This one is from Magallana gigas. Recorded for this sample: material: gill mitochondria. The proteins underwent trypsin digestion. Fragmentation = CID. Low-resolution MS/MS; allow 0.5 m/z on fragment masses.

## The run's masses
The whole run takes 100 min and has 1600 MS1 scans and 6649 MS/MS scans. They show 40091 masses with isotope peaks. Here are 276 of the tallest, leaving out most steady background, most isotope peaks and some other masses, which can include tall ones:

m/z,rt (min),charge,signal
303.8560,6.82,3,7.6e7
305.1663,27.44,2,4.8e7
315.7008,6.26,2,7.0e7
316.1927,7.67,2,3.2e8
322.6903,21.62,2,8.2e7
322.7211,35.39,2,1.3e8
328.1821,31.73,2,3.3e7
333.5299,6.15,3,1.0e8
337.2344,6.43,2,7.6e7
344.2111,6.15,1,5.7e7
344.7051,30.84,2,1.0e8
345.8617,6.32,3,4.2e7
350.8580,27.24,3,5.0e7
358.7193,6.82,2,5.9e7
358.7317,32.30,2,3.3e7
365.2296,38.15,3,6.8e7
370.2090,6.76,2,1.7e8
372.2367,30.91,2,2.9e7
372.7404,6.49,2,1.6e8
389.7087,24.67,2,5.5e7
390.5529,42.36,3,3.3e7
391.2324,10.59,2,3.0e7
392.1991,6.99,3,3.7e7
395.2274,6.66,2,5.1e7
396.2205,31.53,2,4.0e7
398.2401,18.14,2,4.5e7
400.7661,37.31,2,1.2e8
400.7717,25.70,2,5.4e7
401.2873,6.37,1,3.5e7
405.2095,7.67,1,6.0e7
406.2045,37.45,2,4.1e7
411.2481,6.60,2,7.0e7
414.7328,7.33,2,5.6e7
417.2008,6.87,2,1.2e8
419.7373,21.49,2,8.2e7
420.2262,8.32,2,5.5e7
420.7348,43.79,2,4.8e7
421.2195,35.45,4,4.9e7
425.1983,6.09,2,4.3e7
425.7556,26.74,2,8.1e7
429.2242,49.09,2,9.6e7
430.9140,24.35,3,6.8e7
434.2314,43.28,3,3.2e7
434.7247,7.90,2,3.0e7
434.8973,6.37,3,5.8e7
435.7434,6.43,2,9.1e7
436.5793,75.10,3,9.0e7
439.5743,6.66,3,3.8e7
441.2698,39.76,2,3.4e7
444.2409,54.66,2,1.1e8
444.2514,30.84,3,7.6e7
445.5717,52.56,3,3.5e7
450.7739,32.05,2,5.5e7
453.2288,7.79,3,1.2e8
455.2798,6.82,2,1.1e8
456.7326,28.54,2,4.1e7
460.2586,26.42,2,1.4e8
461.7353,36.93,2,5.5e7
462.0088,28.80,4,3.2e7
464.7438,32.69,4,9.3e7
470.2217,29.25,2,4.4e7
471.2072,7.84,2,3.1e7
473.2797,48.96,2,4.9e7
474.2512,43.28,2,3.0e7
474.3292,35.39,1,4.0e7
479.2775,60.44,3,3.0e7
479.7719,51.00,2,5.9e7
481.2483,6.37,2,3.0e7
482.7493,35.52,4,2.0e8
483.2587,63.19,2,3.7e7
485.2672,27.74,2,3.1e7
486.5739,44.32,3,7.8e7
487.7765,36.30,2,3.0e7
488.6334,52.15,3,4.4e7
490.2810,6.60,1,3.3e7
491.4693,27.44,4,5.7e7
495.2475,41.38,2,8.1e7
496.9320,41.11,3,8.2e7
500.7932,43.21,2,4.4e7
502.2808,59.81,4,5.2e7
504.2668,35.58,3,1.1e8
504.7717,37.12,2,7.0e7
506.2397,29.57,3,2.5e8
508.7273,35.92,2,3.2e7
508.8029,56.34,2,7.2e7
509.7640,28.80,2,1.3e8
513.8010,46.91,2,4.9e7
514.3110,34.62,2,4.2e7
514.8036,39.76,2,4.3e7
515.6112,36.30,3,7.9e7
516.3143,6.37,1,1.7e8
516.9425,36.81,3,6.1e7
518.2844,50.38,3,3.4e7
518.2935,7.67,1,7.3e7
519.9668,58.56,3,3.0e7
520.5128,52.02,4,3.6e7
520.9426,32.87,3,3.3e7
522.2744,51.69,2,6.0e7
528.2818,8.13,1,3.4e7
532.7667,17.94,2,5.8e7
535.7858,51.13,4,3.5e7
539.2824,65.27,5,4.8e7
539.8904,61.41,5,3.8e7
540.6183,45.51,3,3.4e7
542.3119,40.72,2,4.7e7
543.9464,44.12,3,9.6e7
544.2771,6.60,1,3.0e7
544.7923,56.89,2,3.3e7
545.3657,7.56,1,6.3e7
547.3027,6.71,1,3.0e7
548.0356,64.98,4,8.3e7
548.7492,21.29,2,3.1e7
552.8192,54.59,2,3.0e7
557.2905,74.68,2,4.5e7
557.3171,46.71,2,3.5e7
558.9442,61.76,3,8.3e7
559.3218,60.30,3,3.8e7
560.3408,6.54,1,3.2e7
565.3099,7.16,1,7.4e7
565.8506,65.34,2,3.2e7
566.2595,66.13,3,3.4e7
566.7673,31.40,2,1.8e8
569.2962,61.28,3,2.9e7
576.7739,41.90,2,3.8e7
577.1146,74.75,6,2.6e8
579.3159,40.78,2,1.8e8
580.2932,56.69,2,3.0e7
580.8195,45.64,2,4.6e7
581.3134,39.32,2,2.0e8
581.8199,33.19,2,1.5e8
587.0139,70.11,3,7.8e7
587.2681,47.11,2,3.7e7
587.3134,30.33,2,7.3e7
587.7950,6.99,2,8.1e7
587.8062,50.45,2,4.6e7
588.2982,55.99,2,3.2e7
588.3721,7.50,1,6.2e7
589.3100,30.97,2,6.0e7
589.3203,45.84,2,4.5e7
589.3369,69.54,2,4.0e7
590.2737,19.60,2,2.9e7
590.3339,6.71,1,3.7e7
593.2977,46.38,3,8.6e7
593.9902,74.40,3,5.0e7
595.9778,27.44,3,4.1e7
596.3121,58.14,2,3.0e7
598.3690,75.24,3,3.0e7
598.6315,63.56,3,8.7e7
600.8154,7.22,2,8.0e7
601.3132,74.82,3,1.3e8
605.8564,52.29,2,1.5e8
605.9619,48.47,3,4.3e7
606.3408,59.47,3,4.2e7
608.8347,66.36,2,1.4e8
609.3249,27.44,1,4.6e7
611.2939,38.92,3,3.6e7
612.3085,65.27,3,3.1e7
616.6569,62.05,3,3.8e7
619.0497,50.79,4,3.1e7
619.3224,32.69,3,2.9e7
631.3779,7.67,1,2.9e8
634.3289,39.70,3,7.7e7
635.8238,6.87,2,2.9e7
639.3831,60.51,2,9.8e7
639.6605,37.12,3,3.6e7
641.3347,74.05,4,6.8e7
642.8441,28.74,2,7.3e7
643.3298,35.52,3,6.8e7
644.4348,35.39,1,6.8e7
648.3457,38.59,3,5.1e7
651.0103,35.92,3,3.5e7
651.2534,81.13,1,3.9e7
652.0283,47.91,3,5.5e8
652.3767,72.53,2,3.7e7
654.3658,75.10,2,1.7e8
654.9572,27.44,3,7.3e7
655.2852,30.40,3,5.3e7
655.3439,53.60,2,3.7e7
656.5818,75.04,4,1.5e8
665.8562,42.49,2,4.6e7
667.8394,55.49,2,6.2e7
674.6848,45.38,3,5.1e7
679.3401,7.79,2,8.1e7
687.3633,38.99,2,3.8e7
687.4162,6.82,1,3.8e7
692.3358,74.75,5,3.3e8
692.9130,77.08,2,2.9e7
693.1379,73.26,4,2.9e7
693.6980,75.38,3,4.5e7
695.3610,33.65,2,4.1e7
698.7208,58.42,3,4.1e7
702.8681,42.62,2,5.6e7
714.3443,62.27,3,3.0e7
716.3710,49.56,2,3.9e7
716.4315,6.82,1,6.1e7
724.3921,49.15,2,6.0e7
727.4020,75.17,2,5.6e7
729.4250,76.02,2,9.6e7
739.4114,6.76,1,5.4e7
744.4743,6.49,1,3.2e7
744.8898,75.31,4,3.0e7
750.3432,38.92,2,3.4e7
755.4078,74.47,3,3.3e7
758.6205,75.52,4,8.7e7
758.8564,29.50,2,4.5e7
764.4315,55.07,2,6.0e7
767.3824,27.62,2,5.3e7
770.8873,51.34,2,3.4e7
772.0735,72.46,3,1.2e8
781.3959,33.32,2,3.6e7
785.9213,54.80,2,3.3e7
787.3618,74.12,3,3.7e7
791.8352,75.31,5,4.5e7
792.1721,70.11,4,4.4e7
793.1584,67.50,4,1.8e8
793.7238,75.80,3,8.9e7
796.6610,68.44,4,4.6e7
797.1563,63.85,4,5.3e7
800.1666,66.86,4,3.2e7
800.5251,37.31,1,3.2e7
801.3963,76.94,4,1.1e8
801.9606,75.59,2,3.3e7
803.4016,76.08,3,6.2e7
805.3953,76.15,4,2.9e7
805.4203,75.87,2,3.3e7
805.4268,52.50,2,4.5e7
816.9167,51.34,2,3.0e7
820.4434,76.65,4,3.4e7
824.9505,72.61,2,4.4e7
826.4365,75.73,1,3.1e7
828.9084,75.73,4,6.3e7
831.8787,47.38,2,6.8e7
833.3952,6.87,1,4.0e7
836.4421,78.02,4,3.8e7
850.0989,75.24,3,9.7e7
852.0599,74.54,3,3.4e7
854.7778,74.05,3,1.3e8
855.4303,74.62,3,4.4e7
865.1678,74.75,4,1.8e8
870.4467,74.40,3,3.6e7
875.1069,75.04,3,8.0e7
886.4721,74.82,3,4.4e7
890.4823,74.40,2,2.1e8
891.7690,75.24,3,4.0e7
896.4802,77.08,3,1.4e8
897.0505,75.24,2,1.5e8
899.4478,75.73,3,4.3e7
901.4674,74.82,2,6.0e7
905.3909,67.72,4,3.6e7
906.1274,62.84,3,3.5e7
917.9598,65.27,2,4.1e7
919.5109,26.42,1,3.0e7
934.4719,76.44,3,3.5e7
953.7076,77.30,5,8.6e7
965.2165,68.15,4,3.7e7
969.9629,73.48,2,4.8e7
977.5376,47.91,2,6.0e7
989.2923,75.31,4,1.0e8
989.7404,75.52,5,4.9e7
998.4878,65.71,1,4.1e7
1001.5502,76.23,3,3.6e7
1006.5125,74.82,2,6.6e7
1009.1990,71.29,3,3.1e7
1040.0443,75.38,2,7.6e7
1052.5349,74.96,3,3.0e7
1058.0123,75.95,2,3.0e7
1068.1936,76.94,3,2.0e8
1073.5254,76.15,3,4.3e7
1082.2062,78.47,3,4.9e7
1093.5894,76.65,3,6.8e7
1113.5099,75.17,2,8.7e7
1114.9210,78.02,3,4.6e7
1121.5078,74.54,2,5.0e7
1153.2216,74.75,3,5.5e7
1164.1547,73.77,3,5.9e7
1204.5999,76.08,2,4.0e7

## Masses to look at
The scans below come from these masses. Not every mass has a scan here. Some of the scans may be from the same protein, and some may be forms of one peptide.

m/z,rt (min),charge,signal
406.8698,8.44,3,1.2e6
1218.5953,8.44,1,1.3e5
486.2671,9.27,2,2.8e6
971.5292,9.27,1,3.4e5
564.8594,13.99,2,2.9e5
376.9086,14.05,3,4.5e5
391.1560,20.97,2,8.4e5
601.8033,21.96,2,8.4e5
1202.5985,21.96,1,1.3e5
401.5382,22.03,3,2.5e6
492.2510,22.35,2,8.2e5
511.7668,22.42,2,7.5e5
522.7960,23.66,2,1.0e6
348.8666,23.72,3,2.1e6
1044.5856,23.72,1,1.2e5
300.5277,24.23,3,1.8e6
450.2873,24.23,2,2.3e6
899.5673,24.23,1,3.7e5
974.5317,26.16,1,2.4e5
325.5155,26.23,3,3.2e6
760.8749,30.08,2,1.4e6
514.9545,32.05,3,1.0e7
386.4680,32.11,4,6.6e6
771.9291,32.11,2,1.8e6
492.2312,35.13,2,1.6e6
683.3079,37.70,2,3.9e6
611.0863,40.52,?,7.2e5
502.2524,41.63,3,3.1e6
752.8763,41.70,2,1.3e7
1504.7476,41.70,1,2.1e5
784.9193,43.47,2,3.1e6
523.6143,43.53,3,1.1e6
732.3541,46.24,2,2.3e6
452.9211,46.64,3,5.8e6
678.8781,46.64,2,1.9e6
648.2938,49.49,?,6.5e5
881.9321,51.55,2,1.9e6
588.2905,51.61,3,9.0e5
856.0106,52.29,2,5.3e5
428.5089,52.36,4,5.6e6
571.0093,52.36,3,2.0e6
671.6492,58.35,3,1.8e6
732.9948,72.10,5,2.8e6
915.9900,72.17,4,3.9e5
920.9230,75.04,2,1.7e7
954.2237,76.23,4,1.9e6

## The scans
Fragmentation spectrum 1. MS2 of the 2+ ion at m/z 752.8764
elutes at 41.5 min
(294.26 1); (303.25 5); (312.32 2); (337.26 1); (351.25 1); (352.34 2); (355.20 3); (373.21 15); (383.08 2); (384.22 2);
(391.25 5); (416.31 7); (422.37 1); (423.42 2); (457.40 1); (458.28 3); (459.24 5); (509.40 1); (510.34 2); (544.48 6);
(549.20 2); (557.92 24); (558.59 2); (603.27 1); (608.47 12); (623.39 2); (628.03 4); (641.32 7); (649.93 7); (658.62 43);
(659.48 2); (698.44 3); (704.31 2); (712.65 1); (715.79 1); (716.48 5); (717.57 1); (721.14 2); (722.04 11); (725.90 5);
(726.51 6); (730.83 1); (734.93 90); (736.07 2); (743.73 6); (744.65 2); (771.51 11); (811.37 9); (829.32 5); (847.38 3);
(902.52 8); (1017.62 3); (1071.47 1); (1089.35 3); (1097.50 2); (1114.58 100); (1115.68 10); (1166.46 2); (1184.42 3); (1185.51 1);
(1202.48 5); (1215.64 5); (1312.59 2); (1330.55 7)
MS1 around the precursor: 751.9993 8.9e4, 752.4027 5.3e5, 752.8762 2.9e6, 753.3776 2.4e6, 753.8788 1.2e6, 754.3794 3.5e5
Candidate peptides: {"STTTPDMINQIQR": "99%"}
Source protein: Carbohydrate kinase domain-containing protein (CGI_10016816, K1RM86, Magallana gigas)
Fragment ions: 303.25: y2, 373.21: b4-H2O, 391.25: b4, 416.31: y3, 544.48: y4, 557.92: y9^2, 603.27: b6, 608.47: y10^2, 641.32: y5-NH3, 658.62: y11^2 or y5, 716.48: b7-H2O, 717.57: b7-H2O M+1, 771.51: y6, 847.38: b8, 902.52: y7, 1017.62: y8, 1114.58: y9, 1115.68: y9 M+1, 1202.48: b11, 1215.64: y10, 1330.55: b12

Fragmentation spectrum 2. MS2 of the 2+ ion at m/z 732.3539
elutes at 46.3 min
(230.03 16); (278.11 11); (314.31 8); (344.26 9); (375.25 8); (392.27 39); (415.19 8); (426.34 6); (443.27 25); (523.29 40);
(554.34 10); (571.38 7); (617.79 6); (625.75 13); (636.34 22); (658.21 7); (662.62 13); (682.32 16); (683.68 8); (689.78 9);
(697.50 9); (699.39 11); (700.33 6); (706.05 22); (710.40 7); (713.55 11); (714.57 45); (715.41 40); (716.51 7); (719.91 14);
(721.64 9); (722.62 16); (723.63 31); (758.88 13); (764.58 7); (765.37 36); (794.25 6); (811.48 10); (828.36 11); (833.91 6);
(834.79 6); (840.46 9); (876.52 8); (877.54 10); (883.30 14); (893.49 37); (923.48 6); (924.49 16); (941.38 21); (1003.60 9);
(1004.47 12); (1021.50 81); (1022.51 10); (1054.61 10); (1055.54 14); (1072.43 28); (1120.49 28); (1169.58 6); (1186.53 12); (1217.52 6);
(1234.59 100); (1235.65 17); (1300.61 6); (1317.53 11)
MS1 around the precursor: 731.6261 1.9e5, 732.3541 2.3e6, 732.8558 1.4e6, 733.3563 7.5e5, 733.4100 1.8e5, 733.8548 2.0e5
Candidate peptides: {"TQNVQQELMNMK": "99%"}
Source protein: Reticulon-4-interacting protein 1-like protein, mitochondrial (CGI_10013310, K1Q3I0, Magallana gigas)
Fragment ions: 230.03: b2, 278.11: y2, 344.26: b3, 392.27: y3, 415.19: a4, 426.34: b4-NH3, 443.27: b4, 523.29: y4, 554.34: b5-NH3, 571.38: b5, 617.79: y10^2, 636.34: y5, 682.32: b6-NH3, 699.39: b6, 700.33: b6 M+1, 723.63: parent-H2O^2, 765.37: y6, 828.36: b7, 893.49: y7, 923.48: b8-H2O, 924.49: b8-NH3, 941.38: b8, 1004.47: y8-NH3, 1021.50: y8, 1022.51: y8 M+1, 1054.61: b9-H2O, 1055.54: b9-NH3, 1072.43: b9, 1120.49: y9, 1169.58: b10-NH3, 1186.53: b10, 1217.52: y10-NH3, 1234.59: y10, 1235.65: y10 M+1, 1300.61: b11-NH3, 1317.53: b11

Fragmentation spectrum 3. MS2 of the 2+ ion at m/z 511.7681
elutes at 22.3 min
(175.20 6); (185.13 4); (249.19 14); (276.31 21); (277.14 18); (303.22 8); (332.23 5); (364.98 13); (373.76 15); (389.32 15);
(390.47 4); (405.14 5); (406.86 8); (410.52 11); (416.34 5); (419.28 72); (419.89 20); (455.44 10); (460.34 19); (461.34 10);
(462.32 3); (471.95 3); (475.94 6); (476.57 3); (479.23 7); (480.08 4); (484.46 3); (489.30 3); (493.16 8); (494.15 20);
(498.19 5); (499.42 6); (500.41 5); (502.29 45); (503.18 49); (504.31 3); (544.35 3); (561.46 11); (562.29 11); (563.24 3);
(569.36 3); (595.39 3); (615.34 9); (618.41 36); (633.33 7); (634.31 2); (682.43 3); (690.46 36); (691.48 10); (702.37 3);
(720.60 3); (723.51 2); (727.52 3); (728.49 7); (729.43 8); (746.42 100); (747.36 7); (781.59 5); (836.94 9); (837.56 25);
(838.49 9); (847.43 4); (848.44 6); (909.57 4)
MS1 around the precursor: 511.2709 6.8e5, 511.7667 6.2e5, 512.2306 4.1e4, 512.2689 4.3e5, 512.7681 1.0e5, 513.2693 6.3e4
Candidate peptides: {"ALM[Oxidation]ETAITR picked at isotope +1": "90%", "LYQDSIQR": "5%"}
Another sequence also explains some of the peaks.
Source protein: Sidoreflexin (CGI_10025051, K1RJ31, Magallana gigas)
Fragment ions under the best match: 175.20: y1, 185.13: b2, 276.31: y2, 332.23: b3, 389.32: y3, 390.47: y3 M+1, 410.52: y7-H2O^2, 419.28: y7^2, 460.34: y4, 475.94: y8^2, 502.29: parent-H2O^2, 503.18: parent-NH3^2, 561.46: y5, 562.29: b5, 563.24: b5 M+1, 615.34: b6-H2O, 633.33: b6, 634.31: b6 M+1, 690.46: y6, 691.48: y6 M+1, 728.49: b7-H2O, 746.42: b7, 747.36: b7 M+1, 837.56: y7, 838.49: y7 M+1, 847.43: b8

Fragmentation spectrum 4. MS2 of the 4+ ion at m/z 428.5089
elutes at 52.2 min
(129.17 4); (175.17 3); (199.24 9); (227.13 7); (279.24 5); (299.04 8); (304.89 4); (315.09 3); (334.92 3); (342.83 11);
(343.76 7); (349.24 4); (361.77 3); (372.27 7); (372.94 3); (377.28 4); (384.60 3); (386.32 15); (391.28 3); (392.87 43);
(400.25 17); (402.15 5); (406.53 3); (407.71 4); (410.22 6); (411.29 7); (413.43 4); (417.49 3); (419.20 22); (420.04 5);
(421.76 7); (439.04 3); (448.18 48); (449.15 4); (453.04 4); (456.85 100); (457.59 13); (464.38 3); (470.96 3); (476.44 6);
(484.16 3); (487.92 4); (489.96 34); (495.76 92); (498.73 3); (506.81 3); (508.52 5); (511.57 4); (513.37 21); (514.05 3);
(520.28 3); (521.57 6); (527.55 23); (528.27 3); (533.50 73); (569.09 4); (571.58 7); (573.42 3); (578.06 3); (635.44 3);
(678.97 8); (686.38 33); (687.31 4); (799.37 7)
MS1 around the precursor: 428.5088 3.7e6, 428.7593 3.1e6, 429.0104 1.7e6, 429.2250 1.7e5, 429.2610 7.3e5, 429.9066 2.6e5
Candidate peptides: {"LLKSDEIQSALRLPK": "99%"}
Source protein: 60S ribosomal protein L4 (CGI_10006684, K1P8W6, Magallana gigas)
Fragment ions: 199.24: a2, 299.04: y8-H2O^3, 342.83: y9^3, 392.87: y7^2, 400.25: b7^2, 456.85: y8^2, 489.96: b13^3 or y13-H2O^3, 495.76: y13^3, 513.37: y4, 527.55: y14-H2O^3, 533.50: y14^3, 635.44: y11^2, 678.97: y12^2, 686.38: b6, 687.31: b6 M+1

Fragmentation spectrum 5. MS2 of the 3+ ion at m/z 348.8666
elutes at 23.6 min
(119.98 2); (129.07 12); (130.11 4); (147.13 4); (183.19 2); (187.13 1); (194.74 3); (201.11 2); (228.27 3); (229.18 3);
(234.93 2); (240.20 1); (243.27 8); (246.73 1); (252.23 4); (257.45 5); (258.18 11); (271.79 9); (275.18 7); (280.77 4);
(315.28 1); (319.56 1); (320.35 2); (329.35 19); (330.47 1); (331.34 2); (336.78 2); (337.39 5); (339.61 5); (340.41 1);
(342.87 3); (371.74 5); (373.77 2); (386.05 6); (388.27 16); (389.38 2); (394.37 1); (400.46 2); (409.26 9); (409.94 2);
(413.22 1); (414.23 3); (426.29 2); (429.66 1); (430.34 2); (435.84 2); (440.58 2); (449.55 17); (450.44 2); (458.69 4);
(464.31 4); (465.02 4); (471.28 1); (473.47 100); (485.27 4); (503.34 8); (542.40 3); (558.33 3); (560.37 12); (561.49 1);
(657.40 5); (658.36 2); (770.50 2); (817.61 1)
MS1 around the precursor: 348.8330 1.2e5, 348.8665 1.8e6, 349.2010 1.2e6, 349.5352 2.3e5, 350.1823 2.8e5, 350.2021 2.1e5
Candidate peptides: {"VKAWGDIQK": "99%"}
Source protein: 60S ribosomal protein L4 (CGI_10006684, K1P8W6, Magallana gigas)
Fragment ions: 129.07: y1-H2O, 147.13: y1, 194.74: y3^2, 228.27: b2, 252.23: y4^2, 258.18: y2-NH3, 271.79: b5^2 or y5-H2O^2, 275.18: y2, 280.77: y5^2, 329.35: b6^2, 388.27: y3, 389.38: y3 M+1, 409.26: y7^2, 449.55: b8^2, 473.47: y8^2, 485.27: b4, 503.34: y4, 542.40: b5, 560.37: y5, 561.49: y5 M+1, 657.40: b6, 658.36: b6 M+1

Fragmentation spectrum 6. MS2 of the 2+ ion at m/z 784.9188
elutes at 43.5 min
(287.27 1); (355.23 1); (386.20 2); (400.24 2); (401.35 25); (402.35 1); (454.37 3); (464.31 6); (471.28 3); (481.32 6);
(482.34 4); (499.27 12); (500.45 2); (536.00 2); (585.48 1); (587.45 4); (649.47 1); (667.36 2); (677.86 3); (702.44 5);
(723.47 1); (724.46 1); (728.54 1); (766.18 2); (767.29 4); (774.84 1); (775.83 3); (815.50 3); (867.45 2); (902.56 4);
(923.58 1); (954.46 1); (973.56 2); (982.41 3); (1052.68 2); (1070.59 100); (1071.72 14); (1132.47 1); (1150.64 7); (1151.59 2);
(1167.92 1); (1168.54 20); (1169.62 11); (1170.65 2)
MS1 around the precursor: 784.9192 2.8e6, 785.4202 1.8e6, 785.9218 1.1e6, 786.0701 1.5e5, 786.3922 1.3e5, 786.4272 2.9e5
Candidate peptides: {"LTGQVPASLDSVPER": "99%"}
Source protein: Protein FAM166B (CGI_10023942, K1PU44, Magallana gigas)
Fragment ions: 401.35: y3, 402.35: y3 M+1, 471.28: a5, 481.32: b5-H2O, 499.27: b5, 536.00: y10^2, 587.45: y5, 667.36: b7, 677.86: y13^2, 702.44: y6, 815.50: y7, 867.45: b9, 902.56: y8, 982.41: b10, 1070.59: y10, 1071.72: y10 M+1, 1150.64: b12-H2O, 1168.54: b12

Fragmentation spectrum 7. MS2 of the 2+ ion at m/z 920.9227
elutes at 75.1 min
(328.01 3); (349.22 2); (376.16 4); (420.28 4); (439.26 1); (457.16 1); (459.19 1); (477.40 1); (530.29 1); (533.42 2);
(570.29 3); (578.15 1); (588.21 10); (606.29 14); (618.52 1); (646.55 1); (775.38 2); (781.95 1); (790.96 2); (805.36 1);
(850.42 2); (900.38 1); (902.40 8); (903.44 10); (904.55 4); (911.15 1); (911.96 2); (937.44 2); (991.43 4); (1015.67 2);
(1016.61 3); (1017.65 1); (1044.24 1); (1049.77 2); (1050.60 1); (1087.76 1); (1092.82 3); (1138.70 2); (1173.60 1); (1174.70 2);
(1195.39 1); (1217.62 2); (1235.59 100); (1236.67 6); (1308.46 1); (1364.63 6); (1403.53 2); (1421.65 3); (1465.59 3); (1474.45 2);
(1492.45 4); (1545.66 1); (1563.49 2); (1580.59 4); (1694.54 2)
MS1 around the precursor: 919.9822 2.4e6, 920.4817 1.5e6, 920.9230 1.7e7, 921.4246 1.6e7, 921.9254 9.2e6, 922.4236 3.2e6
Candidate peptides: {"MEDTEPFSEELLAAMK": "99%"}
Source protein: Guanine nucleotide-binding protein G(O) subunit alpha (CGI_10014759, K1R2S6, Magallana gigas)
Fragment ions: 349.22: y3, 376.16: b3, 420.28: y4, 570.29: y10^2, 588.21: b5-H2O, 606.29: b5, 775.38: y7, 991.43: y9, 1235.59: y11, 1236.67: y11 M+1, 1364.63: y12, 1421.65: b12, 1465.59: y13, 1474.45: b13-H2O, 1492.45: b13, 1580.59: y14, 1694.54: b15

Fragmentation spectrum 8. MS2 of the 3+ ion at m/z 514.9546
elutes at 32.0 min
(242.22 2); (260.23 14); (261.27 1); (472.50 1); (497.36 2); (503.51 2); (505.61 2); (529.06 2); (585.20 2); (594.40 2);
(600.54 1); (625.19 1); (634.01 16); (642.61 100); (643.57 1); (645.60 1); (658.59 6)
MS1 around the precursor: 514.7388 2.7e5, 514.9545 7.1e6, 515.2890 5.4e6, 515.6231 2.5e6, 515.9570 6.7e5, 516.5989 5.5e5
Candidate peptides: {"NLKEDGIQAAKDIK": "99%"}
Source protein: Guanine nucleotide-binding protein G(O) subunit alpha (CGI_10014759, K1R2S6, Magallana gigas)
Fragment ions: 260.23: y2, 503.51: y4, 642.61: b12^2, 658.59: y12^2

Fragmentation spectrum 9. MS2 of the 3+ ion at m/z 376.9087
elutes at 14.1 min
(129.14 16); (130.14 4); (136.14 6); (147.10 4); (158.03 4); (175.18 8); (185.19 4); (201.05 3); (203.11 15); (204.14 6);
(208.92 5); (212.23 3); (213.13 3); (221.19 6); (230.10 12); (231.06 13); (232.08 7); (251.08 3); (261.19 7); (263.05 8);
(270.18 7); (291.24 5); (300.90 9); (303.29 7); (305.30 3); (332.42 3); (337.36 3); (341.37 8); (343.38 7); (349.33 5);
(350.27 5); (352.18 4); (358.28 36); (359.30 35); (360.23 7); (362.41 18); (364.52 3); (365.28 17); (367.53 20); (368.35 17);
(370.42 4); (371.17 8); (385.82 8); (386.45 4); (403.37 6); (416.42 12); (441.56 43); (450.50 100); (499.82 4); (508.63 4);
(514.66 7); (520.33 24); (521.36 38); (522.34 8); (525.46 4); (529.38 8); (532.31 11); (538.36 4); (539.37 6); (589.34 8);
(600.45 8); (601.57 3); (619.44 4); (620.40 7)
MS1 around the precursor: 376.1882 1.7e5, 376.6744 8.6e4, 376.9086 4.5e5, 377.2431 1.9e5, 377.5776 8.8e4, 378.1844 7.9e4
Candidate peptides: {"TKEAVALLKR": "99%"}
Source protein: 60S ribosomal protein L4 (CGI_10006684, K1P8W6, Magallana gigas)
Fragment ions: 175.18: y1, 212.23: b2-H2O, 230.10: b2, 300.90: y5^2 or b6^2, 303.29: y2, 385.82: y7^2, 416.42: y3, 441.56: y8-H2O^2, 450.50: y8^2, 600.45: y5 or b6

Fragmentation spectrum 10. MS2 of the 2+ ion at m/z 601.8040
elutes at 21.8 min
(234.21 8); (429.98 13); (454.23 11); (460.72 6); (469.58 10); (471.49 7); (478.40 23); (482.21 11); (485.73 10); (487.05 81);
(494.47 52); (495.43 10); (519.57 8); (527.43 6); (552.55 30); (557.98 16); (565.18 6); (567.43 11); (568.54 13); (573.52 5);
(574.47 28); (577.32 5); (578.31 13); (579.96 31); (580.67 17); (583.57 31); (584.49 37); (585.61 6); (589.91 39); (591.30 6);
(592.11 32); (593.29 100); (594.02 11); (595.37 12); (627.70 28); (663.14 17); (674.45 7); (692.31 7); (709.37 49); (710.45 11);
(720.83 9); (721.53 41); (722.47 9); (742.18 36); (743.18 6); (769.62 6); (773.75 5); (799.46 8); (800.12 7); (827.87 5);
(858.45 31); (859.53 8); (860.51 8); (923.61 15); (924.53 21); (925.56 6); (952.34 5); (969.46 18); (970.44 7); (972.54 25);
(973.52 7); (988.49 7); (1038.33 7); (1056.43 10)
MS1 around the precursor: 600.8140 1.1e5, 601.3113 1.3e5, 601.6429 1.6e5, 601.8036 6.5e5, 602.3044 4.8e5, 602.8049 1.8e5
Candidate peptides: {"VMNHLNPYSK": "99%"}
Source protein: 60S ribosomal protein L4 (CGI_10006684, K1P8W6, Magallana gigas)
Fragment ions: 234.21: y2, 429.98: y7^2, 454.23: a4, 482.21: b4, 487.05: y8^2, 494.47: y4, 495.43: y4 M+1, 552.55: y9^2, 577.32: b5-H2O, 578.31: b5-NH3, 591.30: y5-NH3, 593.29: parent-H2O^2, 595.37: b5, 692.31: b6-NH3, 709.37: b6, 710.45: b6 M+1, 721.53: y6, 722.47: y6 M+1, 858.45: y7, 859.53: y7 M+1, 969.46: b8, 970.44: b8 M+1, 972.54: y8, 973.52: y8 M+1, 1056.43: b9

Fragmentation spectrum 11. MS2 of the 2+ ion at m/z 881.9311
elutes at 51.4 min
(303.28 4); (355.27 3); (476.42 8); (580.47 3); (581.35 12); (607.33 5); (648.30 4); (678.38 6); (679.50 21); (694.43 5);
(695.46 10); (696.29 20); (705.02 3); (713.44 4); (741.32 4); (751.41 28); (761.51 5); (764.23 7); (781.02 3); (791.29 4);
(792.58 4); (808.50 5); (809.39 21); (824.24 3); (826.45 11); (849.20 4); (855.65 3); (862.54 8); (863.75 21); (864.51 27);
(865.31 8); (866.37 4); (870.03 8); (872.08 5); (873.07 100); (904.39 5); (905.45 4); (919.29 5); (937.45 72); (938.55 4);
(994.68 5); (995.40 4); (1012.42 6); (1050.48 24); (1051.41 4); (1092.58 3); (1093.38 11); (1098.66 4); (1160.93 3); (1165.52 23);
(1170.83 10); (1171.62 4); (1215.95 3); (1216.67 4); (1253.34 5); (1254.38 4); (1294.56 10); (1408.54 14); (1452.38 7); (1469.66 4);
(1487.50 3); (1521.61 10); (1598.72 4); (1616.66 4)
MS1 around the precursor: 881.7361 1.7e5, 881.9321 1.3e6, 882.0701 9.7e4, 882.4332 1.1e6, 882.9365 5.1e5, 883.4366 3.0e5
Candidate peptides: {"QLLNEDIGEGSMTVEK": "99%"}
Source protein: Transgelin (A0A8W8LEQ3, Magallana gigas)
Fragment ions: 355.27: b3, 581.35: b5-NH3, 607.33: y5, 694.43: y6, 695.46: b6-H2O, 696.29: b6-NH3, 705.02: y13^2, 713.44: b6, 751.41: y7, 761.51: y14^2, 808.50: b7-H2O, 809.39: b7-NH3, 826.45: b7, 873.07: parent-H2O^2, 937.45: y9, 938.55: y9 M+1, 995.40: b9-NH3, 1012.42: b9, 1050.48: y10, 1165.52: y11, 1294.56: y12, 1408.54: y13, 1469.66: b14-H2O, 1521.61: y14, 1598.72: b15-H2O, 1616.66: b15

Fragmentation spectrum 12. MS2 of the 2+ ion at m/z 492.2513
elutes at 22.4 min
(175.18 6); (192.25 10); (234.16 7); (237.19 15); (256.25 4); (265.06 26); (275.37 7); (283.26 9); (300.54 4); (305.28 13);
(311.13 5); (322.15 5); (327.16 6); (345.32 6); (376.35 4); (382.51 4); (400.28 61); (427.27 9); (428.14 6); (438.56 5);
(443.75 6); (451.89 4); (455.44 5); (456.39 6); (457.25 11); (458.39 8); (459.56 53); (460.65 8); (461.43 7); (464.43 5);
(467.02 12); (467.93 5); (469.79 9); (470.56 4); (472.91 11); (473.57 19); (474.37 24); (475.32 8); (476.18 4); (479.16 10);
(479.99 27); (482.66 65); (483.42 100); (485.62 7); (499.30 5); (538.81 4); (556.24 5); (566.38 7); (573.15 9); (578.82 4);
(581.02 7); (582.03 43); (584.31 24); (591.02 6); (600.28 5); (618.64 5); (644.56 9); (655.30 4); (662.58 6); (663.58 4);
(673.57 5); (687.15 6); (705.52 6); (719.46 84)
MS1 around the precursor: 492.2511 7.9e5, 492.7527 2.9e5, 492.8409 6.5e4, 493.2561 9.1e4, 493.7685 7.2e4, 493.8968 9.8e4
Candidate peptides: {"YTGYVPQR": "98%"}
Source protein: Protein FAM166B (CGI_10023942, K1PU44, Magallana gigas)
Fragment ions: 175.18: y1, 237.19: a2, 265.06: b2, 322.15: b3, 400.28: y3, 457.25: a4, 483.42: parent-H2O^2, 499.30: y4, 566.38: b5-H2O, 584.31: b5, 719.46: y6

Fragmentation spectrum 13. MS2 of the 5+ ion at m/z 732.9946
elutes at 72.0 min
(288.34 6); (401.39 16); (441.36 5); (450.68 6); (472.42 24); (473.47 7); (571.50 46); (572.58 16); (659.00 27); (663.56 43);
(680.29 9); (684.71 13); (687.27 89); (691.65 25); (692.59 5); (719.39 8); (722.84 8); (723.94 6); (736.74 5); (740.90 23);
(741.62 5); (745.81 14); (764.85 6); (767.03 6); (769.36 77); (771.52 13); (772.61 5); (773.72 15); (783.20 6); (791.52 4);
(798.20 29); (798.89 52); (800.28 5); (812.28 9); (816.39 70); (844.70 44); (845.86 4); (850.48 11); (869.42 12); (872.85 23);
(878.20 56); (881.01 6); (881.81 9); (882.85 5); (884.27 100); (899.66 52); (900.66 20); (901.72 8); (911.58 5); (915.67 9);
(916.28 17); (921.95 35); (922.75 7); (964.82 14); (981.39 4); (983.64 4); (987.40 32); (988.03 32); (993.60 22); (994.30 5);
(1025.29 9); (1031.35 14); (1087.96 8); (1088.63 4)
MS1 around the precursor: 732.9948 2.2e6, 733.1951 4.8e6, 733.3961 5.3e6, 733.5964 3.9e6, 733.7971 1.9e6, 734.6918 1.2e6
Candidate peptides: {"IIHEGGFTQEDNKQYKPVVYSNTIQSLVAIIR": "99%"}
Source protein: Guanine nucleotide-binding protein G(O) subunit alpha (CGI_10014759, K1R2S6, Magallana gigas)
Fragment ions: 288.34: y2, 401.39: y3, 472.42: y4, 473.47: y4 M+1, 571.50: y5, 572.58: y5 M+1, 684.71: y6, 771.52: y7, 772.61: y7 M+1, 812.28: b21^3 or y21^3, 850.48: b22^3 or y22^3, 881.01: b15^2, 884.27: b23^3, 899.66: y8, 900.66: y8 M+1, 921.95: b24^3, 983.64: b9, 993.60: b17^2 or b26^3

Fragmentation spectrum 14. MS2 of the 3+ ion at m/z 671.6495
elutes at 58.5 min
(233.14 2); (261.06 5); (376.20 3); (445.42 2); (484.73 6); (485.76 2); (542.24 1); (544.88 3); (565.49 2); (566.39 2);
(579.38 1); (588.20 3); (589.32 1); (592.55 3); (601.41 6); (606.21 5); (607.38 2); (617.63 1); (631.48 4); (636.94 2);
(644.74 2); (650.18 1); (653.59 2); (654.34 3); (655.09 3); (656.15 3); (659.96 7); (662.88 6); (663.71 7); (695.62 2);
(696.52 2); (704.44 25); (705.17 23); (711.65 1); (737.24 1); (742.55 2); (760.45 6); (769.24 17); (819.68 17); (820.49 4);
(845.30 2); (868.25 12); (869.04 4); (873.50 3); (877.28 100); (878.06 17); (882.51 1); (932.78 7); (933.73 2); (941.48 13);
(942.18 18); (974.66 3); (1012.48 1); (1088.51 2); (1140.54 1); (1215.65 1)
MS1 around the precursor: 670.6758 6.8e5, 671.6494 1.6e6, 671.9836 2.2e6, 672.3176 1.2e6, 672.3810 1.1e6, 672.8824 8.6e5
Compared with scan 7, the neutral mass is about 172.10 Da heavier. Recurring here: that scan's b3 and b5. Shifted by that mass, divided by the ion's charge: that scan's y10^2 to 656.15 (y11^2 here).
Candidate peptides: {"MEDTEPFSEELLAAM[Oxidation]KR": "99%"}
Source protein: Guanine nucleotide-binding protein G(O) subunit alpha (CGI_10014759, K1R2S6, Magallana gigas)
Fragment ions: 261.06: b2, 376.20: b3, 588.20: b5-H2O, 589.32: b5-H2O M+1, 606.21: b5, 607.38: b5 M+1, 656.15: y11^2, 704.44: y12^2, 705.17: y6, 769.24: y13^2, 819.68: y14^2, 868.25: y15-H2O^2 or y15-NH3^2, 877.28: y15^2, 941.48: y16^2

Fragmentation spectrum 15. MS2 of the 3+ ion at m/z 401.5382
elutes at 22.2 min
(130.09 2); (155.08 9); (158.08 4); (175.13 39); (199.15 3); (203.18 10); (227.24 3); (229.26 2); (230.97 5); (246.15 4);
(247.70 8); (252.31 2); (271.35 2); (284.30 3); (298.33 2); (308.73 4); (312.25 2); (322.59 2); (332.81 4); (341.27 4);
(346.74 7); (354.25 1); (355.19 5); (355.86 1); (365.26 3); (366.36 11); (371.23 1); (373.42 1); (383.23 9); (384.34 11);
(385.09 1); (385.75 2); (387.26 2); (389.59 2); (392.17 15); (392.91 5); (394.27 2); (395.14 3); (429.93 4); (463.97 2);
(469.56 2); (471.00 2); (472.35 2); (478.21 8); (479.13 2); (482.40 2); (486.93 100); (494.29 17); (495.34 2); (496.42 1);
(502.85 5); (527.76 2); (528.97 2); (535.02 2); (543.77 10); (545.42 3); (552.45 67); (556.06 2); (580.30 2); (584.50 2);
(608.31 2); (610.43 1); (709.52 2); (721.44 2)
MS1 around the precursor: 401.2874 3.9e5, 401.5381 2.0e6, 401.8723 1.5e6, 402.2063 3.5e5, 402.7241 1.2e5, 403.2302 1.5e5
The same neutral mass as scan 10, at another charge and at about the same time. Recurring here: scan 10's b6, y4, y7^2, y8^2 and y9^2.
Candidate peptides: {"VMNHLNPYSK": "99%"}
Source protein: 60S ribosomal protein L4 (CGI_10006684, K1P8W6, Magallana gigas)
Fragment ions: 203.18: a2, 230.97: b2, 355.19: b6^2, 429.93: y7^2, 486.93: y8^2, 494.29: y4, 495.34: y4 M+1, 552.45: y9^2, 608.31: y5, 709.52: b6

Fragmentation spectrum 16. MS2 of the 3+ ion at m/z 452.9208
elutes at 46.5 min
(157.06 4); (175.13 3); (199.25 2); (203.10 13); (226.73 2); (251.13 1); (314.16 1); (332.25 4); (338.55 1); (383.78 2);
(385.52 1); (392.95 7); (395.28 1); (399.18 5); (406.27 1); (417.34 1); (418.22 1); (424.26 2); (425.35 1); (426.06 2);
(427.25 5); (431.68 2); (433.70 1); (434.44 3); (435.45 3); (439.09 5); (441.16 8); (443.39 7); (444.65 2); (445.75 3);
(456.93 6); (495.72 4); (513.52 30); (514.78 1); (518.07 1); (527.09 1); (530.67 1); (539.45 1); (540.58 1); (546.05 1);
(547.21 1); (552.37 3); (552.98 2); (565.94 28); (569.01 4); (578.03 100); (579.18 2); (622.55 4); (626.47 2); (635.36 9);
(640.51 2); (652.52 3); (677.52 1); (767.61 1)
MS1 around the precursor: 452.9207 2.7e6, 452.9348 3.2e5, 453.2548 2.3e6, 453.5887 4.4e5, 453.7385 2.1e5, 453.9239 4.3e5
Compared with scan 4, the neutral mass is about 354.27 Da lighter. Shared peaks include scan 4's y7^2, y8^2 and y11^2. Moved by the same mass: that scan's b6 to 332.25 (b3 here).
Candidate peptides: {"SDEIQSALRLPK": "98%"}
Source protein: 60S ribosomal protein L4 (CGI_10006684, K1P8W6, Magallana gigas)
Fragment ions: 175.13: a2, 203.10: b2, 332.25: b3, 392.95: y7^2, 427.25: b4-H2O, 456.93: y8^2, 513.52: y4 or y9^2, 578.03: y10^2, 626.47: y5, 635.36: y11^2

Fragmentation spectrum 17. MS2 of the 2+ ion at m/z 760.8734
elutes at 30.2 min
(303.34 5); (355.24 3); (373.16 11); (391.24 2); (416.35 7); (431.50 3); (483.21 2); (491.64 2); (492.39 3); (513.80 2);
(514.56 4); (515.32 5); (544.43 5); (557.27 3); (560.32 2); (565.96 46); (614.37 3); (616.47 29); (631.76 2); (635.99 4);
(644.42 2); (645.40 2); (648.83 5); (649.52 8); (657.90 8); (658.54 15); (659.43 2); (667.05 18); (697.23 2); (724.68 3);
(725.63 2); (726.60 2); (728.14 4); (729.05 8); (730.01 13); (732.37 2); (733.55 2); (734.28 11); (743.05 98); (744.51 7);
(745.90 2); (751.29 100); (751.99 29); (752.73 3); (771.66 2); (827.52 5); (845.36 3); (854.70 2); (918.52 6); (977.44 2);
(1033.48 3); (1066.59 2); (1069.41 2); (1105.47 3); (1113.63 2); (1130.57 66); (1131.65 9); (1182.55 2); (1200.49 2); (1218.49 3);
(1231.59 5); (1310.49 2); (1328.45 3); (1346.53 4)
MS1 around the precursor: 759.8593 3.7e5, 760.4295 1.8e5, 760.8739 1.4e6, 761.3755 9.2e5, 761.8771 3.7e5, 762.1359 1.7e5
Against scan 1, this peptide measures about 15.99 Da heavier. Shared peaks include that scan's b4, y2, y3, y4 and y6. Shifted by that mass: that scan's b11 to 1218.49, b12 to 1346.53, y7 to 918.52, y8 to 1033.48, y9 to 1130.57.
Candidate peptides: {"STTTPDM[Oxidation]INQIQR": "99%"}
Source protein: Carbohydrate kinase domain-containing protein (CGI_10016816, K1RM86, Magallana gigas)
Fragment ions: 303.34: y2, 373.16: b4-H2O, 391.24: b4, 416.35: y3, 544.43: y4, 565.96: y9^2, 616.47: y10^2, 658.54: y5, 659.43: y5 M+1, 667.05: y11^2, 732.37: b7-H2O, 751.99: parent-H2O^2, 771.66: y6, 845.36: b8-H2O, 918.52: y7, 977.44: b9, 1033.48: y8, 1105.47: b10, 1130.57: y9, 1131.65: y9 M+1, 1218.49: b11, 1231.59: y10, 1346.53: b12

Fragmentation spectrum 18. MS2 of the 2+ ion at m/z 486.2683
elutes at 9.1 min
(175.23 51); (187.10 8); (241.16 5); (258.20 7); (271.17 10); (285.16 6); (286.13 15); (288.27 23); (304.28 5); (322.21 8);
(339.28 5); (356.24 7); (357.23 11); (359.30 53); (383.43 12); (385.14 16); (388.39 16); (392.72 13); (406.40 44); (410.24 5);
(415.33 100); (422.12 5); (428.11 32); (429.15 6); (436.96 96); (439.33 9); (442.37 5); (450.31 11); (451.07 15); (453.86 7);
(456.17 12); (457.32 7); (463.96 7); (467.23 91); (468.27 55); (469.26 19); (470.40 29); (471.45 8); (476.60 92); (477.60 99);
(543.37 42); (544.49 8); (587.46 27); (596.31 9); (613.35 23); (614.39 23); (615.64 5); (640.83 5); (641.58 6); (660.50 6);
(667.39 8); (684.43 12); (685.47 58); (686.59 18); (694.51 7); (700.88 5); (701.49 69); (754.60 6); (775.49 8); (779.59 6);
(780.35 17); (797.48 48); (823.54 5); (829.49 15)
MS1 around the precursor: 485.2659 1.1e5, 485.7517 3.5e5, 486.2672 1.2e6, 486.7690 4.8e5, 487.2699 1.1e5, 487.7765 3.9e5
Candidate peptides: {"AAQNVEAIR": "99%"}
Source protein: 60S ribosomal protein L4 (CGI_10006684, K1P8W6, Magallana gigas)
Fragment ions: 175.23: y1, 271.17: b3, 288.27: y2, 357.23: a4, 359.30: y3, 385.14: b4, 415.33: y7^2, 451.07: y8^2, 477.60: parent-H2O^2, 587.46: y5, 596.31: b6-NH3, 613.35: b6, 667.39: b7-NH3, 684.43: b7, 701.49: y6, 779.59: b8-H2O, 780.35: b8-NH3, 797.48: b8, 829.49: y7

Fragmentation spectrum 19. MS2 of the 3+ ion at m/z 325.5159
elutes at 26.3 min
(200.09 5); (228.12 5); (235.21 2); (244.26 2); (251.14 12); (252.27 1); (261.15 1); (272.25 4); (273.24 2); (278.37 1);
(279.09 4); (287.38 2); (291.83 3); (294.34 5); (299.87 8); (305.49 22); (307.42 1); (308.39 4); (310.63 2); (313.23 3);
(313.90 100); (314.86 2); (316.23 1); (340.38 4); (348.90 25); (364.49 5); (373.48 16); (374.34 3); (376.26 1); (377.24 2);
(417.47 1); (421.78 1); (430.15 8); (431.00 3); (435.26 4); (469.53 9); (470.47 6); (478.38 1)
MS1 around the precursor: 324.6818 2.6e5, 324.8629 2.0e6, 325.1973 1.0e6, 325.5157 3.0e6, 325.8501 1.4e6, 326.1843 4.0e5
Candidate peptides: {"DYNLPKPK": "98%"}
Source protein: 60S ribosomal protein L4 (CGI_10006684, K1P8W6, Magallana gigas)
Fragment ions: 235.21: y4^2, 251.14: a2, 279.09: b2, 291.83: y5^2, 348.90: y6^2, 469.53: y4

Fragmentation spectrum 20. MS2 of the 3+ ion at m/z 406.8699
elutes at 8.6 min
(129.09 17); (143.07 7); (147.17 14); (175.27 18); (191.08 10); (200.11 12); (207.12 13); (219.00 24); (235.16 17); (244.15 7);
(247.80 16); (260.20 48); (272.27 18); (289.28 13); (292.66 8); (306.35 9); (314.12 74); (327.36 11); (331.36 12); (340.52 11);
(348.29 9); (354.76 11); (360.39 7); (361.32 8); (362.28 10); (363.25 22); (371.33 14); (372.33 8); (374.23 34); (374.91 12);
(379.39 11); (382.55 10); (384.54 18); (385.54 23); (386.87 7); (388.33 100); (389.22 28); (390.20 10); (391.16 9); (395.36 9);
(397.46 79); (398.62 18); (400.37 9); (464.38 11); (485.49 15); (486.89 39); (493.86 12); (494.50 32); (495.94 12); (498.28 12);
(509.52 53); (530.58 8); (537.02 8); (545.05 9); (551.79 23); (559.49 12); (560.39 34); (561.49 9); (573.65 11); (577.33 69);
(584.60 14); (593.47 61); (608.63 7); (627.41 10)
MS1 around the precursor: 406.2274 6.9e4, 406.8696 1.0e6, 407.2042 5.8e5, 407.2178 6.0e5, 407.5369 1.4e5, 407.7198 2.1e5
Against scan 10, the neutral mass is about 15.99 Da heavier. Shared peaks include that scan's y4 and y8^2. Shifted by that mass, divided by the ion's charge: that scan's b4 to 498.28, y9^2 to 560.39.
Candidate peptides: {"VM[Oxidation]NHLNPYSK": "98%"}
Source protein: 60S ribosomal protein L4 (CGI_10006684, K1P8W6, Magallana gigas)
Fragment ions: 147.17: y1, 306.35: b5^2, 361.32: y6^2 or b3, 363.25: b6^2, 374.23: y9^3, 397.46: y3, 398.62: y3 M+1, 486.89: y8^2, 494.50: y4, 498.28: b4, 537.02: b9^2, 560.39: y9^2

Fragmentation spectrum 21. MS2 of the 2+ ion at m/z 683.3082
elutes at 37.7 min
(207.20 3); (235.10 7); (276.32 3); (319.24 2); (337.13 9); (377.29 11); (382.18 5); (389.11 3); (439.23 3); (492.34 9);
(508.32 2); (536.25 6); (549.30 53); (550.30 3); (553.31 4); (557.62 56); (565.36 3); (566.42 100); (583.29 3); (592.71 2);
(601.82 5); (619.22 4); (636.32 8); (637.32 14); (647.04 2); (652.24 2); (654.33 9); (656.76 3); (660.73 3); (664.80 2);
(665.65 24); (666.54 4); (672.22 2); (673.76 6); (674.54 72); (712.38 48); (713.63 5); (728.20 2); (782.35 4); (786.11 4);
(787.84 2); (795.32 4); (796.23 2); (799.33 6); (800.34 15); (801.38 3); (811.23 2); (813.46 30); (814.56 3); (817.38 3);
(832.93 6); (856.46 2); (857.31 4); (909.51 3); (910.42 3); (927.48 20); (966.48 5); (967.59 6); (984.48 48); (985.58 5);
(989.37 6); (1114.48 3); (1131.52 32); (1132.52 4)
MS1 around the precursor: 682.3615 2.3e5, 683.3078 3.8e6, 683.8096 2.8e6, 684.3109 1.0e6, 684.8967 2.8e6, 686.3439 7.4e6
Candidate peptides: {"YAFGNTYGDTTR": "99%"}
Source protein: Protein FAM166B (CGI_10023942, K1PU44, Magallana gigas)
Fragment ions: 207.20: a2, 235.10: b2, 276.32: y2, 377.29: y3, 382.18: b3, 439.23: b4, 492.34: y4, 536.25: b5-NH3, 549.30: y5, 550.30: y5 M+1, 553.31: b5, 566.42: y10^2, 601.82: y11^2, 636.32: b6-H2O, 637.32: b6-NH3, 654.33: b6, 674.54: parent-H2O^2, 712.38: y6, 795.32: y7-H2O, 796.23: y7-H2O M+1, 799.33: b7-H2O, 800.34: b7-NH3, 801.38: b7-NH3 M+1, 813.46: y7, 814.56: y7 M+1, 817.38: b7, 856.46: b8-H2O, 857.31: b8-NH3, 909.51: y8-H2O, 927.48: y8, 966.48: y9-H2O, 984.48: y9, 985.58: y9 M+1, 989.37: b9, 1114.48: y10-NH3, 1131.52: y10, 1132.52: y10 M+1

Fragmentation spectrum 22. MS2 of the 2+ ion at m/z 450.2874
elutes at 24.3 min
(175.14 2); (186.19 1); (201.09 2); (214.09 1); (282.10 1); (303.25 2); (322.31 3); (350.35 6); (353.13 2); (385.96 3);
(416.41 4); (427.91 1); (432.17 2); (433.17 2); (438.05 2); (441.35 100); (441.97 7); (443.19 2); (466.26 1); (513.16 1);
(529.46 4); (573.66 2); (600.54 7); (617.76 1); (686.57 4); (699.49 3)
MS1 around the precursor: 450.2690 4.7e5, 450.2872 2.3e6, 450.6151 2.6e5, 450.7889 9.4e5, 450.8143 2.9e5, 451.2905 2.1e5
Compared with scan 9, the neutral mass is about 229.14 Da lighter. The peaks in common include scan 9's y1, y2, y3 and y7^2.
Candidate peptides: {"EAVALLKR": "99%"}
Source protein: 60S ribosomal protein L4 (CGI_10006684, K1P8W6, Magallana gigas)
Fragment ions: 175.14: y1, 303.25: y2, 350.35: y6^2, 385.96: y7^2, 416.41: y3, 441.35: parent-H2O^2, 529.46: y4, 600.54: y5, 699.49: y6

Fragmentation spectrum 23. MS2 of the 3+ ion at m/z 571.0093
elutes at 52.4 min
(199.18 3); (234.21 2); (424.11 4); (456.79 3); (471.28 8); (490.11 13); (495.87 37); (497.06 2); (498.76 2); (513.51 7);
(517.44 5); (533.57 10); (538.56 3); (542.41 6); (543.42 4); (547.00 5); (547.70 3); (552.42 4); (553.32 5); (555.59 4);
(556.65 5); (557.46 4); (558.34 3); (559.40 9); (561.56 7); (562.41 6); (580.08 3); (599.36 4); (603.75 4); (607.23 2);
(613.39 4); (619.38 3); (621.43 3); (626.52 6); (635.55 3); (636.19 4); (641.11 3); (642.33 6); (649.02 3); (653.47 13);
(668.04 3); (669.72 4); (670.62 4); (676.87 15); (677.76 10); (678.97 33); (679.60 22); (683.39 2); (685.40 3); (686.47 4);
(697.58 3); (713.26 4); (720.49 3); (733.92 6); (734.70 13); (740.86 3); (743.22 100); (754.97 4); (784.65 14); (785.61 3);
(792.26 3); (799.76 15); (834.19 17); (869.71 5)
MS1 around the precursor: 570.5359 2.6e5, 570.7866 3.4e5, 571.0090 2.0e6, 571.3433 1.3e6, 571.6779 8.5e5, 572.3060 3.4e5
Same neutral mass as scan 4, in a different charge state and at about the same time. The peaks in common include scan 4's b6, y12^2, y13^3 and y14^3.
Candidate peptides: {"LLKSDEIQSALRLPK": "99%"}
Source protein: 60S ribosomal protein L4 (CGI_10006684, K1P8W6, Magallana gigas)
Fragment ions: 495.87: y13^3, 533.57: y14^3, 678.97: y12^2, 686.47: b6, 697.58: y6, 734.70: b13^2, 743.22: y13^2, 784.65: y7, 785.61: y7 M+1, 799.76: y14^2 or b7

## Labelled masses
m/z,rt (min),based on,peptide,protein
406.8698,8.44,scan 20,VM[Oxidation]NHLNPYSK,60S ribosomal protein L4 (K1P8W6)
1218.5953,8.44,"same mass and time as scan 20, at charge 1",VM[Oxidation]NHLNPYSK,60S ribosomal protein L4 (K1P8W6)
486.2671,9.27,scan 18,AAQNVEAIR,60S ribosomal protein L4 (K1P8W6)
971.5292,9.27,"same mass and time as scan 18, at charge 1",AAQNVEAIR,60S ribosomal protein L4 (K1P8W6)
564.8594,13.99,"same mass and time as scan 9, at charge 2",TKEAVALLKR,60S ribosomal protein L4 (K1P8W6)
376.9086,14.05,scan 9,TKEAVALLKR,60S ribosomal protein L4 (K1P8W6)
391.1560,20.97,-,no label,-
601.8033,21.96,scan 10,VMNHLNPYSK,60S ribosomal protein L4 (K1P8W6)
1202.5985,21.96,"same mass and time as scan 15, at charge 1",VMNHLNPYSK,60S ribosomal protein L4 (K1P8W6)
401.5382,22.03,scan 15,VMNHLNPYSK,60S ribosomal protein L4 (K1P8W6)
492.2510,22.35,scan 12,YTGYVPQR,Protein FAM166B (K1PU44)
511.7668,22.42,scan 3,ALM[Oxidation]ETAITR picked at isotope +1,Sidoreflexin (K1RJ31)
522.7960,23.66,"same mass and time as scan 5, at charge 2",VKAWGDIQK,60S ribosomal protein L4 (K1P8W6)
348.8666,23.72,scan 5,VKAWGDIQK,60S ribosomal protein L4 (K1P8W6)
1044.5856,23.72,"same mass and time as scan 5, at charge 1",VKAWGDIQK,60S ribosomal protein L4 (K1P8W6)
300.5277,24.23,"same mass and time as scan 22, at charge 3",EAVALLKR,60S ribosomal protein L4 (K1P8W6)
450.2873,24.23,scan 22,EAVALLKR,60S ribosomal protein L4 (K1P8W6)
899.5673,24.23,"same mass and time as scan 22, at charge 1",EAVALLKR,60S ribosomal protein L4 (K1P8W6)
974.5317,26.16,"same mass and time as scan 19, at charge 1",DYNLPKPK,60S ribosomal protein L4 (K1P8W6)
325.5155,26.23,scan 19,DYNLPKPK,60S ribosomal protein L4 (K1P8W6)
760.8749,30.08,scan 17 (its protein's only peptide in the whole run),STTTPDM[Oxidation]INQIQR,Carbohydrate kinase domain-containing protein (K1RM86) (rests on one peptide)
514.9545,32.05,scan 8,NLKEDGIQAAKDIK,Guanine nucleotide-binding protein G(O) subunit alpha (K1R2S6)
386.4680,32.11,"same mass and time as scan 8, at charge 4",NLKEDGIQAAKDIK,Guanine nucleotide-binding protein G(O) subunit alpha (K1R2S6)
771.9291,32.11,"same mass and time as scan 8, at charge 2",NLKEDGIQAAKDIK,Guanine nucleotide-binding protein G(O) subunit alpha (K1R2S6)
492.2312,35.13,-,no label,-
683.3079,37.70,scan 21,YAFGNTYGDTTR,Protein FAM166B (K1PU44)
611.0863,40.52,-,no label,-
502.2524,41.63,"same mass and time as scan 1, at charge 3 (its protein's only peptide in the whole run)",STTTPDMINQIQR,Carbohydrate kinase domain-containing protein (K1RM86) (rests on one peptide)
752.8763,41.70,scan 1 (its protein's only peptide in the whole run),STTTPDMINQIQR,Carbohydrate kinase domain-containing protein (K1RM86) (rests on one peptide)
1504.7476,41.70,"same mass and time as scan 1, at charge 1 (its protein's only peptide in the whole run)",STTTPDMINQIQR,Carbohydrate kinase domain-containing protein (K1RM86) (rests on one peptide)
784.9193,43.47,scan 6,LTGQVPASLDSVPER,Protein FAM166B (K1PU44)
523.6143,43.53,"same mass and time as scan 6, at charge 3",LTGQVPASLDSVPER,Protein FAM166B (K1PU44)
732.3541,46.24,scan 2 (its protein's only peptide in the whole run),TQNVQQELMNMK,"Reticulon-4-interacting protein 1-like protein, mitochondrial (K1Q3I0) (rests on one peptide)"
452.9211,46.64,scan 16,SDEIQSALRLPK,60S ribosomal protein L4 (K1P8W6)
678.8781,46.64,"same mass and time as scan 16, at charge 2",SDEIQSALRLPK,60S ribosomal protein L4 (K1P8W6)
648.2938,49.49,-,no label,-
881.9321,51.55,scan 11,QLLNEDIGEGSMTVEK,Transgelin (A0A8W8LEQ3)
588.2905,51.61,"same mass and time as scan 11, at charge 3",QLLNEDIGEGSMTVEK,Transgelin (A0A8W8LEQ3)
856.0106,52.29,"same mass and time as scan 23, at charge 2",LLKSDEIQSALRLPK,60S ribosomal protein L4 (K1P8W6)
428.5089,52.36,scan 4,LLKSDEIQSALRLPK,60S ribosomal protein L4 (K1P8W6)
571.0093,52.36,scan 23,LLKSDEIQSALRLPK,60S ribosomal protein L4 (K1P8W6)
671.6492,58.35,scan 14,MEDTEPFSEELLAAM[Oxidation]KR,Guanine nucleotide-binding protein G(O) subunit alpha (K1R2S6)
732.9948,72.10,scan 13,IIHEGGFTQEDNKQYKPVVYSNTIQSLVAIIR,Guanine nucleotide-binding protein G(O) subunit alpha (K1R2S6)
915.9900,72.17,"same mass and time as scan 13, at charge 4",IIHEGGFTQEDNKQYKPVVYSNTIQSLVAIIR,Guanine nucleotide-binding protein G(O) subunit alpha (K1R2S6)
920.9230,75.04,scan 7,MEDTEPFSEELLAAMK,Guanine nucleotide-binding protein G(O) subunit alpha (K1R2S6)
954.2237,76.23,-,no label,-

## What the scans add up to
- Scans 4, 5, 9, 10, 15, 16, 18, 19, 20, 22 and 23: 8 peptides of 60S ribosomal protein L4 (CGI_10006684, K1P8W6, Magallana gigas). These scans cover residues 163-181, 275-282, 291-305, 324-333 and 338-346 of its 383 residues.
- Scans 6, 12 and 21: 3 peptides of Protein FAM166B (CGI_10023942, K1PU44, Magallana gigas). These scans cover residues 227-241, 264-271 and 273-284 of its 307 residues.
- Scans 7, 8, 13 and 14: 4 peptides of Guanine nucleotide-binding protein G(O) subunit alpha (CGI_10014759, K1R2S6, Magallana gigas). These scans cover residues 22-35, 55-86 and 114-130 of its 354 residues.